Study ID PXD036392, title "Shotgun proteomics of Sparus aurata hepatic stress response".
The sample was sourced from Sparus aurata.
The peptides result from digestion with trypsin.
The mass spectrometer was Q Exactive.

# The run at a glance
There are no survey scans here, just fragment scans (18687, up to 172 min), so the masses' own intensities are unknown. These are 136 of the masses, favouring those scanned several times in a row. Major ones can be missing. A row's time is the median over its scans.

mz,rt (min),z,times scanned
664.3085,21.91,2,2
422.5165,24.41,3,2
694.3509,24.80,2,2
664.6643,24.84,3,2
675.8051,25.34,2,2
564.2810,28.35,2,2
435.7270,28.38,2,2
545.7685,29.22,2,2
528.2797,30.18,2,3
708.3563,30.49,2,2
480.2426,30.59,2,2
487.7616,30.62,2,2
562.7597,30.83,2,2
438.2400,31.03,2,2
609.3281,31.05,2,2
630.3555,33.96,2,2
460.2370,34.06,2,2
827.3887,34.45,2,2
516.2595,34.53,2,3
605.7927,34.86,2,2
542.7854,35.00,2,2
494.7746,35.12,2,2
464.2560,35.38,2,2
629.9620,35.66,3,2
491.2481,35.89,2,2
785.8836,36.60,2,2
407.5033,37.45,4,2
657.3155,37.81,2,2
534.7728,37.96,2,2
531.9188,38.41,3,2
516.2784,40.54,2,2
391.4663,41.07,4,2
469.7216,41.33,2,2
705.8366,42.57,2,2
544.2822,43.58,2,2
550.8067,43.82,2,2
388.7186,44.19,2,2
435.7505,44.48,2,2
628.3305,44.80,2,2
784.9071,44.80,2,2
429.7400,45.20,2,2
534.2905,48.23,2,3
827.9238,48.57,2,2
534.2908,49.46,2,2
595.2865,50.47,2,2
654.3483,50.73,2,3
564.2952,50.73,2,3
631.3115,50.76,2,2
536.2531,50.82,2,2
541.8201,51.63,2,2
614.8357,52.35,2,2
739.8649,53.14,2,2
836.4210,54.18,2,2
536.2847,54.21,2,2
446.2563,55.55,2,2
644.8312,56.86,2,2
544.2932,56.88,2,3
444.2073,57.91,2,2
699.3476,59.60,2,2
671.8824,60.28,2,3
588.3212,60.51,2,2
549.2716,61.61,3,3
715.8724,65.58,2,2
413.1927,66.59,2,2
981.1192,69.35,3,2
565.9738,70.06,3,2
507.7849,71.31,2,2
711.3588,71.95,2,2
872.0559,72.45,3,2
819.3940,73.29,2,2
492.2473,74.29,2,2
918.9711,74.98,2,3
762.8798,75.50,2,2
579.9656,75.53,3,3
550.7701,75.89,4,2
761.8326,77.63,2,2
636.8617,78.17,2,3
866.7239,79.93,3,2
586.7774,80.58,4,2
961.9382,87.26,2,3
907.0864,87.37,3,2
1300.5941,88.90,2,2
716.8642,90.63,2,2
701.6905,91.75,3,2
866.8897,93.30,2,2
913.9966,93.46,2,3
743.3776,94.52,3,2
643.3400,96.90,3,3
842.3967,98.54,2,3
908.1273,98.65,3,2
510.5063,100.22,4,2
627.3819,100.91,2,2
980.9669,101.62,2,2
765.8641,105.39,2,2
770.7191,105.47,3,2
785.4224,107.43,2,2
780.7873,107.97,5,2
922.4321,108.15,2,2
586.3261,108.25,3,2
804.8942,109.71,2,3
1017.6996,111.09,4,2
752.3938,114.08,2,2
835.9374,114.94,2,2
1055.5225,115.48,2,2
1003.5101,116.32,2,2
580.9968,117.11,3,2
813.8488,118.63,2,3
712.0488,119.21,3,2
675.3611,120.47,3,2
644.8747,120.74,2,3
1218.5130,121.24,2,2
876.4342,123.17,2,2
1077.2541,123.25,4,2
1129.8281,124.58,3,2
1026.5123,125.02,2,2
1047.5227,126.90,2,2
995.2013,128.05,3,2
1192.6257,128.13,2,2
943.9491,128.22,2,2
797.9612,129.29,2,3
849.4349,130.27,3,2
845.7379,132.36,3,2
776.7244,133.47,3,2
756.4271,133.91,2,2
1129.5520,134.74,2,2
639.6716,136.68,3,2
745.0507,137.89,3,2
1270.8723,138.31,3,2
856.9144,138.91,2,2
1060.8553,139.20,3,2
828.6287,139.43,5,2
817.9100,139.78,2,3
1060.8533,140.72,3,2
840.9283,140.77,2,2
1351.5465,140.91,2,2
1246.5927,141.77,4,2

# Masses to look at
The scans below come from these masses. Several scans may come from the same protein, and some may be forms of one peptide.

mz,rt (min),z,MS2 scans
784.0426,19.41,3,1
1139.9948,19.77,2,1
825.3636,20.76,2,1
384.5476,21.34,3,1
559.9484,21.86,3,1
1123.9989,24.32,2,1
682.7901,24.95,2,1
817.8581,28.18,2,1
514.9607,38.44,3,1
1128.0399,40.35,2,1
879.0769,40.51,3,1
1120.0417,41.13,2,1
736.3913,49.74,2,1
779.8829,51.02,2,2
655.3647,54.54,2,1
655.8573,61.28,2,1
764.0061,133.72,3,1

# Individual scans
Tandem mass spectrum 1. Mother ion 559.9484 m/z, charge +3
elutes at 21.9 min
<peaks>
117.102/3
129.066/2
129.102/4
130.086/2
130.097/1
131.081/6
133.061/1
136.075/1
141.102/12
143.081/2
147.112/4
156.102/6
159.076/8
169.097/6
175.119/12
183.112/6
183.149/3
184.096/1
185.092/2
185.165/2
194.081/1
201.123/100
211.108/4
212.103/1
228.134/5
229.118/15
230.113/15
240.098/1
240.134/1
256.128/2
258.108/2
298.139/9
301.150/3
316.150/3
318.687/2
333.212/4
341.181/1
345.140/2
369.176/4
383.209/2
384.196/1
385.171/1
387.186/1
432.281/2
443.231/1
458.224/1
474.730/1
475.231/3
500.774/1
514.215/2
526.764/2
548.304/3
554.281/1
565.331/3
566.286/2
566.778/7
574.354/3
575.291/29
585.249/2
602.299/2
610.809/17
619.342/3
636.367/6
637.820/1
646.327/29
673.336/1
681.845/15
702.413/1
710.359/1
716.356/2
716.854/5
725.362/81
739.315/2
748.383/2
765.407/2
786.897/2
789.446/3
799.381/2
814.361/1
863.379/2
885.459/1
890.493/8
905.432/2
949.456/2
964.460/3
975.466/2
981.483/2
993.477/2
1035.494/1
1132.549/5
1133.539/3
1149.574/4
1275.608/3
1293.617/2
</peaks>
Peptide: DISAAAPASEEAPHRR
How sure: 0.99
Runners-up: none found
Protein: Lectin, mannose-binding, 1 (LMAN1, A0A671VHL7)
Assignments: 201.123: a2; 725.362: y14 2+; 646.327: y12 2+; 575.291: y10 2+; 610.809: y11 2+; 229.118: b2; 230.113: int(SAA); 681.845: y13 2+; 141.102: int(AP-CO); 175.119: y1; 298.139: b3-H2O; 159.076: int(SA); 566.778: y10-NH3 2+; 636.367: y5; 131.081: int(SA-CO); 169.097: int(AP); 716.854: y14-NH3 2+; 1132.549: y10-NH3; 1149.574: y10; 369.176: b4-H2O; 211.108: b2-H2O; 316.150: b3; 548.304: y4-NH3; 619.342: y5-NH3; 565.331: y4; 301.150: int(SAAA); 964.460: y8-NH3; 526.764: y9 2+; 716.356: y14-H2O 2+; 383.209: y6 2+; 602.299: y11-NH3 2+; 256.128: int(PAS); 765.407: y6; 566.286: y10-H2O 2+; 143.081: int(AA); 318.687: y5 2+; 514.215: int(PASEE); 981.483: y8; 585.249: int(PASEEA); 748.383: y6-NH3; 240.134: int(AAP); 212.103: int(SAA-H2O); 385.171: int(PASE); 458.224: b5; 637.820: y12-NH3 2+; 1035.494: y9-NH3; 673.336: y13-NH3 2+; 387.186: b4

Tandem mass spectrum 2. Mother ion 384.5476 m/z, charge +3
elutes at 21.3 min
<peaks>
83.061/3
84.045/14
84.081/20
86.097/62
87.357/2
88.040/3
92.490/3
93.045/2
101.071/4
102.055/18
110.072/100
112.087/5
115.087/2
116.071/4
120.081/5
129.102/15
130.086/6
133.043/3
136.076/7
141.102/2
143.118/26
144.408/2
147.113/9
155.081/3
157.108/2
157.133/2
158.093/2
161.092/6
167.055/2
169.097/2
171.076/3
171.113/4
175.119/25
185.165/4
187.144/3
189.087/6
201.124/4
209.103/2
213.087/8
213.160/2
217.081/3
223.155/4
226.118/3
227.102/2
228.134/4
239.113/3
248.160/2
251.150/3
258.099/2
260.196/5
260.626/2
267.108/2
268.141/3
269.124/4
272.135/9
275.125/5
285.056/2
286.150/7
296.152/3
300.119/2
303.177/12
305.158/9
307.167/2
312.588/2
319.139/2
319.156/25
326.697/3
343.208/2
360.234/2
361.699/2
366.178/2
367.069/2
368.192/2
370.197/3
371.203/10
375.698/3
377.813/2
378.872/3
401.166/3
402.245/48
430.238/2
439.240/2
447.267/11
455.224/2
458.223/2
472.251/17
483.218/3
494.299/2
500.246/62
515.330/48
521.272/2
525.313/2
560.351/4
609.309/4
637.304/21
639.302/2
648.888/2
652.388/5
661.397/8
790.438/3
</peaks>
Peptide: RDVEHLVQR
How sure: 0.99
Runners-up: none found
Protein: Lectin, mannose-binding, 1 (LMAN1, A0A671VHL7)
Assignments: 110.072: immonium H; 500.246: b4; 86.097: immonium L/I; 515.330: y4; 402.245: y3; 319.156: b5 2+; 175.119: y1; 637.304: b5; 102.055: immonium E; 472.251: a4; 84.045: immonium E-H2O; 303.177: y2; 371.203: b3; 272.135: b2; 286.150: y2-NH3; 652.388: y5; 112.087: immonium R-NH3; 101.071: immonium Q; 609.309: a5; 223.155: int(HL-CO); 228.134: int(VQ); 185.165: int(LV-CO); 326.697: y5 2+; 375.698: b6 2+; 378.872: prec-NH3 3+; 251.150: int(HL); 483.218: b4-NH3; 239.113: int(EH-CO); 88.040: immonium D; 157.108: y1-H2O; 343.208: a3; 267.108: int(EH); 213.160: int(LV); 158.093: y1-NH3; 366.178: int(VEH)

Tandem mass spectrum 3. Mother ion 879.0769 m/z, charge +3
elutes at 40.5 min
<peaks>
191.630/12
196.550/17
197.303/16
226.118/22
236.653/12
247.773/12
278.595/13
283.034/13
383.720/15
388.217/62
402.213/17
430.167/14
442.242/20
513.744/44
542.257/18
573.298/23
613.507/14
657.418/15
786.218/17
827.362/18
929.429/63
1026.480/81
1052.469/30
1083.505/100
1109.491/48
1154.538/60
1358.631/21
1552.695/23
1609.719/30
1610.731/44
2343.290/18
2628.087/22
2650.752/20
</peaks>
Peptide: GAP[Oxidation]GDRGEAGPAGPAGFAGPP[Oxidation]GADGQP[Oxidation]GAK
How sure: 0.40
Runners-up: none found
Protein: Collagen, type I, alpha 1b (COL1A1, A0A671YFV1), if the peptide is right
Assignments: 1083.505: y12; 1026.480: y11; 929.429: y10; 388.217: y4; 1154.538: y13; 1109.491: b13; 1610.731: b19 13C; 513.744: y11 2+; 1609.719: b19; 1052.469: b12; 573.298: y6; 1552.695: b18; 226.118: int(AGP); 1358.631: y15; 827.362: b9; 542.257: y12 2+

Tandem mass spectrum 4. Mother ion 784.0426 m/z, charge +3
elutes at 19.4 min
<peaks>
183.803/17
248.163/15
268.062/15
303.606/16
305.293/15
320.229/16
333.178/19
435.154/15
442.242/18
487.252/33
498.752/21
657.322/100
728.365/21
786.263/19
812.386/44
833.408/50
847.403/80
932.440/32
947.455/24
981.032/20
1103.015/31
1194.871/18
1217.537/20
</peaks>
Peptide: GGRGETGPAGRP[Oxidation]GEAGAAGAP[Oxidation]GPGGEK
How sure: 0.35
Runners-up: none found
Protein: Collagen, type I, alpha 1b (COL1A1, A0A671YFV1), if the peptide is right
Assignments: 657.322: y7; 847.403: b20 2+; 487.252: y5; 932.440: b22 2+; 947.455: y22 2+; 498.752: b11 2+; 728.365: y8; 333.178: y3

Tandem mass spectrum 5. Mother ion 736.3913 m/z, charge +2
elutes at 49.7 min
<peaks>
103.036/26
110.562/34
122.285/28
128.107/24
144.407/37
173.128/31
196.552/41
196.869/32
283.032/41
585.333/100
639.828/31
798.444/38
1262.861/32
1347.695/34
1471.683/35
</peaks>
Peptide: VTEGTSVNVPNINK
How sure: 0.60
Runners-up: none found
Protein: HLA class II histocompatibility antigen, DP alpha 1 chain-like (LOC115577694, A0A671TW68), if the peptide is right
Assignments: 585.333: y5; 798.444: y7; 173.128: a2

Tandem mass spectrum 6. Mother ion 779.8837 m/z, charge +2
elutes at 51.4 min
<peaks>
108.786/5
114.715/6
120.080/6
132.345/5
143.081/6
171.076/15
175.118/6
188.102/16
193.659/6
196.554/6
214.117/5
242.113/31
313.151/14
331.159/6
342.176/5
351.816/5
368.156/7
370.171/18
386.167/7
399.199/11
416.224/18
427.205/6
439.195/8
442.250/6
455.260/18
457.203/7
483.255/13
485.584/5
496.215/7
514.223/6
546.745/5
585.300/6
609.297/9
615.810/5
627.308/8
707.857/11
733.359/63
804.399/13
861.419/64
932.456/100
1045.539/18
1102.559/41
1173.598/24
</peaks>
Peptide: GSP[Oxidation]GAAGIAGAP[Oxidation]GFP[Oxidation]GAR
How sure: 0.65
Runners-up: none found
Protein: Collagen, type I, alpha 1b (COL1A1, A0A671YFV1), if the peptide is right
Assignments: 932.456: y10; 861.419: y9; 733.359: y7; 1102.559: y12; 242.113: int(P[Oxidation]GA); 1173.598: y13; 416.224: y4; 370.171: int(P[Oxidation]GAAG); 1045.539: y11; 171.076: int(P[Oxidation]G); 313.151: int(P[Oxidation]GAA); 483.255: int(P[Oxidation]GAAGI); 804.399: y8; 707.857: y16 2+; 399.199: y4-NH3; 609.297: b8-H2O; 439.195: b6-H2O; 627.308: b8; 386.167: b5; 496.215: b7-H2O; 368.156: b5-H2O; 457.203: b6; 143.081: int(AA); 514.223: b7; 175.118: y1; 120.080: immonium F

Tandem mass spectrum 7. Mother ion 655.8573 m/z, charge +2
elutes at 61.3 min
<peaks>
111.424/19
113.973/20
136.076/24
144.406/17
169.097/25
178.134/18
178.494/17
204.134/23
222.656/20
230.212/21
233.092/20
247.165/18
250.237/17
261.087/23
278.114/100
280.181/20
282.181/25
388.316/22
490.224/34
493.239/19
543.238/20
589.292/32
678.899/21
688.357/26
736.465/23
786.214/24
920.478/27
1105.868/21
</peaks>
Peptide: NNPAILVVGNN[Deamidated]GK
How sure: 0.75
Runners-up: none found
Protein: Lectin, mannose-binding, 1 (LMAN1, A0A671VHL7), if the peptide is right
Assignments: 490.224: y5; 589.292: y6; 688.357: y7; 204.134: y2; 493.239: b5-NH3

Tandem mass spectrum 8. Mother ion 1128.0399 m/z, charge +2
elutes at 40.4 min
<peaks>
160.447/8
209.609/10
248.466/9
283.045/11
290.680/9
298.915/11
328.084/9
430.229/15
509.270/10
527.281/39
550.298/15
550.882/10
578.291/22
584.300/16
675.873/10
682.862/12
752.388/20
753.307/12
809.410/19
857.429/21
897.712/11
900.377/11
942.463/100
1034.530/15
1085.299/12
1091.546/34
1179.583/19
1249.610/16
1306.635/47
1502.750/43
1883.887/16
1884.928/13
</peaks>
Peptide: GDAGAP[Oxidation]GPGGPVGASGPQGPAGPP[Oxidation]GP[Oxidation]K
How sure: 0.35
Runners-up: none found
Protein: Collagen, type I, alpha 1b (COL1A1, A0A671YFV1), if the peptide is right
Assignments: 942.463: y22 2+; 1306.635: y15; 1502.750: y17; 527.281: y5; 1091.546: y12; 857.429: y20 2+; 752.388: y8; 809.410: y9; 584.300: y6; 1249.610: y14; 430.229: y4; 1034.530: y11; 753.307: b10

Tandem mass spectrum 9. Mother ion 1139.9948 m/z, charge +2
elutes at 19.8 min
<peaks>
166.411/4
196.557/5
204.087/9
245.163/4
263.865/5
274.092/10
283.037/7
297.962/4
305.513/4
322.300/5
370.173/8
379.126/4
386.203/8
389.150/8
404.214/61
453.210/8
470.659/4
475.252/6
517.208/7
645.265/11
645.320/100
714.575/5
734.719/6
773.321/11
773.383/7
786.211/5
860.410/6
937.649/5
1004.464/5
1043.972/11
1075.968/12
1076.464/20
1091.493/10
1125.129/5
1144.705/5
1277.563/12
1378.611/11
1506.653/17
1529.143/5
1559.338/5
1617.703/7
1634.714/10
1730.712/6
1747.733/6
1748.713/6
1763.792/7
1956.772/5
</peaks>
Peptide: GAP[Oxidation]GAM[Oxidation]GAQGATGESGSSGAP[Oxidation]GAP[Oxidation]GSK
How sure: 0.70
Runners-up: none found
Protein: Collagen, type I, alpha 1b (COL1A1, A0A671YFV1), if the peptide is right
Assignments: 645.320: y7; 404.214: y4; 1076.464: y25 2+ 13C; 1506.653: y18; 1075.968: y25 2+; 1277.563: y15; 773.321: b9; 645.265: b8; 1043.972: y25-CH4SO 2+; 1378.611: y16; 1091.493: y13; 1634.714: y19; 370.173: b5; 389.150: int(P[Oxidation]GAM[Oxidation]); 453.210: b6-CH4SO; 386.203: y4-H2O; 773.383: y9; 517.208: b6; 1617.703: y19-NH3; 860.410: y10; 1730.712: b21-NH3; 475.252: y5; 1747.733: b21; 1004.464: y12

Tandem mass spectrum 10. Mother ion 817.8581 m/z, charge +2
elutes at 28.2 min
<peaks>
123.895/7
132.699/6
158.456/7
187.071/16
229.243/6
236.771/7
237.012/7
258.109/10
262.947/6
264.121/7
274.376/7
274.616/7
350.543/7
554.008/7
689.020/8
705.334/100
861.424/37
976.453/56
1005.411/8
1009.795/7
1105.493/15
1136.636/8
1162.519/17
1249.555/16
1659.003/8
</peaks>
Peptide: GEAGASGEN[Deamidated]GVP[Oxidation]GTMGAR
How sure: 0.75
Runners-up: GEAGASGEN[Deamidated]GVPGTM[Oxidation]GAR, probability 0.15
Protein: Collagen, type I, alpha 1b (COL1A1, A0A671YFV1)
Assignments for the first candidate: 705.334: y7; 976.453: y10; 861.424: y9; 1162.519: y12; 1249.555: y13; 187.071: b2; 1105.493: y11; 258.109: b3

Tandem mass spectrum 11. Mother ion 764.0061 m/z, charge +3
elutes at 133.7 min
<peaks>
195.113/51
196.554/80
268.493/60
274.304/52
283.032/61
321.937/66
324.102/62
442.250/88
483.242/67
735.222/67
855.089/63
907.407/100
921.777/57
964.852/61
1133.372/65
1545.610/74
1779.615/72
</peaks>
Peptide: YC[Carbamidomethyl]AYNIGDQNAINDLMQMR
How sure: 0.60
Runners-up: none found
Protein: Signal recognition particle subunit SRP68 (SRP68, A0A671YGS2), if the peptide is right
Assignments: 907.407: y7; 324.102: b2

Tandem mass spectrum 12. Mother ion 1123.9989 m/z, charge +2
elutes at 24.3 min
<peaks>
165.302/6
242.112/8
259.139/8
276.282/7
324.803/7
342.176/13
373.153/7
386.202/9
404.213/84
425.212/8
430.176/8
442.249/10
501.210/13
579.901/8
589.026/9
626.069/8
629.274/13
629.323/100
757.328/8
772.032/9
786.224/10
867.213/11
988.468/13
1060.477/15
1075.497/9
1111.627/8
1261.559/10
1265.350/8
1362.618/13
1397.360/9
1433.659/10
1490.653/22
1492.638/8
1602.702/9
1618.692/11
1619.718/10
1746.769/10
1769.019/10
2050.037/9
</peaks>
Peptide: GAP[Oxidation]GAMGAQGATGESGSSGAPGAP[Oxidation]GSK
How sure: 0.35
Runners-up: none found
Protein: Collagen, type I, alpha 1b (COL1A1, A0A671YFV1), if the peptide is right
Assignments: 629.323: y7; 404.213: y4; 1490.653: y18; 501.210: b6; 1362.618: y16; 629.274: b8; 988.468: y12; 1618.692: b20; 1261.559: y15; 1746.769: y21; 1433.659: y17; 1075.497: y13; 386.202: y4-H2O; 242.112: b3; 430.176: int(P[Oxidation]GAMG); 757.328: b9; 373.153: int(P[Oxidation]GAM)

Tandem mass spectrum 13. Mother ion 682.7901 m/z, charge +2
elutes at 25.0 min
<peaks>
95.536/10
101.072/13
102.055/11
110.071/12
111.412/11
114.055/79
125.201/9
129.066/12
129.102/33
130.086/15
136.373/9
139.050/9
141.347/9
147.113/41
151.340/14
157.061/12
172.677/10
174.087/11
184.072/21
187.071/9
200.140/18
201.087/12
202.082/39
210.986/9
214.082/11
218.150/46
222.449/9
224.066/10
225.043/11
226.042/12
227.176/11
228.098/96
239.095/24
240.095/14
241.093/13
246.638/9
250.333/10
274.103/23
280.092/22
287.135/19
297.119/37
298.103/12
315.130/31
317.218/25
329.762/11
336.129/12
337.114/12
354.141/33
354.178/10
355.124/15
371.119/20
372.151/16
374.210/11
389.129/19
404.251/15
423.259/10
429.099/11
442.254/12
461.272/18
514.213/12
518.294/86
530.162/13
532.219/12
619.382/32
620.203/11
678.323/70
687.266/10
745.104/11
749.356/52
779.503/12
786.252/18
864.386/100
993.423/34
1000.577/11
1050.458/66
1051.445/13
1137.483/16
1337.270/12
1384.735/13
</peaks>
Peptide: [Acetyl]-ANSGEDAC[Carbamidomethyl]GGSVAK
How sure: 0.99
Runners-up: none found
Protein: Caspase-6 (CASP6, A0A671WSW7)
Assignments: 864.386: y9; 228.098: b2; 518.294: y6; 114.055: b1; 678.323: y7; 1050.458: y11; 749.356: y8; 218.150: y2; 147.113: y1; 202.082: int(NS); 297.119: b3-H2O; 993.423: y10; 129.102: y1-H2O; 354.141: b4-H2O; 315.130: b3; 317.218: y3; 274.103: int(SGE); 184.072: int(NS-H2O); 287.135: a3; 389.129: int(SGED); 200.140: y2-H2O; 461.272: y5; 372.151: b4; 1137.483: y12; 404.251: y4; 130.086: y1-NH3; 355.124: b4-NH3; 298.103: b3-NH3; 174.087: int(NS-CO); 102.055: immonium E; 187.071: int(GE)

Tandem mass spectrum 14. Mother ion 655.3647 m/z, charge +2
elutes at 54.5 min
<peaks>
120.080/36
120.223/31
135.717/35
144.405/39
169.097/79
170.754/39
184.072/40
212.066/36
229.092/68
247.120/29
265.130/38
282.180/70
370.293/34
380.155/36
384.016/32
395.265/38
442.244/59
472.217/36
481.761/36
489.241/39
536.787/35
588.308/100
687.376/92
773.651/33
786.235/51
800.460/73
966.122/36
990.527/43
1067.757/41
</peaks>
Peptide: NNPAILVVGNNGK
How sure: 0.90
Runners-up: none found
Protein: Lectin, mannose-binding, 1 (LMAN1, A0A671VHL7)
Assignments: 588.308: y6; 687.376: y7; 800.460: y8; 282.180: int(PAI); 229.092: b2; 489.241: y5; 395.265: int(PAIL); 212.066: b2-NH3; 380.155: b4-NH3; 472.217: y5-NH3

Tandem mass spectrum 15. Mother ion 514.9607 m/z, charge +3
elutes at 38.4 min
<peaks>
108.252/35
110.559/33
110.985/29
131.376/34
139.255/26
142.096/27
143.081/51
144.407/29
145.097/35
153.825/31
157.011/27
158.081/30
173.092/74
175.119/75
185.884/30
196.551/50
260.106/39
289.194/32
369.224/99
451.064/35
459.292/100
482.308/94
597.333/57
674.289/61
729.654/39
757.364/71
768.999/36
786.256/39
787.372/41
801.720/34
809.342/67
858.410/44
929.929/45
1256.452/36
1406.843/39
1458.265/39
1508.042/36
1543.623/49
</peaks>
Peptide: RVC[Carbamidomethyl]EEIAIIPSKK
How sure: 0.75
Runners-up: none found
Protein: Small ribosomal subunit protein eS17 (RPS17, A0A671TLV1), if the peptide is right
Assignments: 459.292: y4; 674.289: b5; 858.410: b7; 787.372: b6

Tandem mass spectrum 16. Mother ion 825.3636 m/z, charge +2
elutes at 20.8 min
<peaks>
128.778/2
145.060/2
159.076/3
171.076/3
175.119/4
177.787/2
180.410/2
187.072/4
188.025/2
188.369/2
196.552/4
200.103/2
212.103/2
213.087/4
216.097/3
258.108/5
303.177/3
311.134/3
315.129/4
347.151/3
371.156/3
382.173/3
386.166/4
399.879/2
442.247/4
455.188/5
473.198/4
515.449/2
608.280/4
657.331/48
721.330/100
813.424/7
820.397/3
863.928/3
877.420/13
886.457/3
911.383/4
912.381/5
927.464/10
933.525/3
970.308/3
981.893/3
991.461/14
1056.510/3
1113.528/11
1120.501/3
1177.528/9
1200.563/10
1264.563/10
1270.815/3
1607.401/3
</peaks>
Peptide: GEAGASGENGVP[Oxidation]GTM[Oxidation]GAR
How sure: 0.90
Runners-up: none found
Protein: Collagen, type I, alpha 1b (COL1A1, A0A671YFV1)
Assignments: 721.330: y7; 657.331: y7-CH4SO; 991.461: y10; 877.420: y9; 1113.528: y12-CH4SO; 927.464: y10-CH4SO; 1200.563: y13-CH4SO; 1264.563: y13; 1177.528: y12; 813.424: y9-CH4SO; 455.188: b6-H2O; 258.108: b3; 315.129: b4; 187.072: b2; 175.119: y1; 386.166: b5; 608.280: y6; 911.383: b11-H2O; 473.198: b6; 1056.510: y11-CH4SO; 216.097: int(GAS); 159.076: a2; 1120.501: y11; 171.076: int(P[Oxidation]G); 820.397: y8; 303.177: y3; 200.103: int(AGA); 145.060: int(SG)

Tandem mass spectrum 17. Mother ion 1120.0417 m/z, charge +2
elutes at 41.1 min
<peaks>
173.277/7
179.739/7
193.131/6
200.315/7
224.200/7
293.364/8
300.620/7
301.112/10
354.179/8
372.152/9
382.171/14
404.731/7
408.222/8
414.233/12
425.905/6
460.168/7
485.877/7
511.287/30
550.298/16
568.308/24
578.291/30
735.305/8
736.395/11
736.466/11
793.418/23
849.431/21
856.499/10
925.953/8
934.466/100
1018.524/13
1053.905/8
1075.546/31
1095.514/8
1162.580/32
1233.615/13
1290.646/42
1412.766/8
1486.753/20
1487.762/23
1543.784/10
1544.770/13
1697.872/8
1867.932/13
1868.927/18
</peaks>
Peptide: GDAGAP[Oxidation]GPGGPVGASGPQGPAGPP[Oxidation]GPK
How sure: 0.70
Runners-up: none found
Protein: Collagen, type I, alpha 1b (COL1A1, A0A671YFV1), if the peptide is right
Assignments: 934.466: y22 2+; 1290.646: y15; 1162.580: y13; 1075.546: y12; 511.287: y5; 568.308: y6; 793.418: y9; 1487.762: y17 13C; 849.431: y20 2+; 1486.753: y17; 1868.927: y22 13C; 382.171: int(P[Oxidation]GPGG); 1018.524: y11; 1233.615: y14; 1867.932: y22; 414.233: y4; 736.395: y8; 301.112: b4; 1543.784: y18; 372.152: b5; 408.222: int(PGGPV); 1697.872: y20; 354.179: int(QGPA); 925.953: y22-NH3 2+; 735.305: b10-H2O

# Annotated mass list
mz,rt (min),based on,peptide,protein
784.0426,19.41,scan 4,GGRGETGPAGRP[Oxidation]GEAGAAGAP[Oxidation]GPGGEK (only a guess),"COL1A1, if the peptide is right"
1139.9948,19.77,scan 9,GAP[Oxidation]GAM[Oxidation]GAQGATGESGSSGAP[Oxidation]GAP[Oxidation]GSK (uncertain),"COL1A1, if the peptide is right"
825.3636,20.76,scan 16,GEAGASGENGVP[Oxidation]GTM[Oxidation]GAR,COL1A1
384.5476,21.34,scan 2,RDVEHLVQR,LMAN1
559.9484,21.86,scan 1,DISAAAPASEEAPHRR,LMAN1
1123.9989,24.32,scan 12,GAP[Oxidation]GAMGAQGATGESGSSGAPGAP[Oxidation]GSK (only a guess),"COL1A1, if the peptide is right"
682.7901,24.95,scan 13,[Acetyl]-ANSGEDAC[Carbamidomethyl]GGSVAK,CASP6
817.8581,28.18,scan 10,GEAGASGEN[Deamidated]GVP[Oxidation]GTMGAR (site uncertain),COL1A1
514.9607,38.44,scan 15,RVC[Carbamidomethyl]EEIAIIPSKK (uncertain),"RPS17, if the peptide is right"
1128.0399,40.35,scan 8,GDAGAP[Oxidation]GPGGPVGASGPQGPAGPP[Oxidation]GP[Oxidation]K (only a guess),"COL1A1, if the peptide is right"
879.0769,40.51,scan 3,GAP[Oxidation]GDRGEAGPAGPAGFAGPP[Oxidation]GADGQP[Oxidation]GAK (only a guess),"COL1A1, if the peptide is right"
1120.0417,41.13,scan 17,GDAGAP[Oxidation]GPGGPVGASGPQGPAGPP[Oxidation]GPK (uncertain),"COL1A1, if the peptide is right"
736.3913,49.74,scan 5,VTEGTSVNVPNINK (uncertain),"HLA class II histocompatibility antigen, DP alpha 1 chain-like (A0A671TW68), if the peptide is right"
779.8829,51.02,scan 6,GSP[Oxidation]GAAGIAGAP[Oxidation]GFP[Oxidation]GAR (uncertain),"COL1A1, if the peptide is right"
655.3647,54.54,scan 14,NNPAILVVGNNGK,LMAN1
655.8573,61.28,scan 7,NNPAILVVGNN[Deamidated]GK (uncertain),"LMAN1, if the peptide is right"
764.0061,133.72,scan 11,YC[Carbamidomethyl]AYNIGDQNAINDLMQMR (uncertain),"SRP68, if the peptide is right"

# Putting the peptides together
- Scans 1, 2 and 14: 3 peptides of Lectin, mannose-binding, 1 (LMAN1, A0A671VHL7). These scans cover residues 32-47, 163-175 and 453-461 of its 515 residues. Scan 7 may belong here too.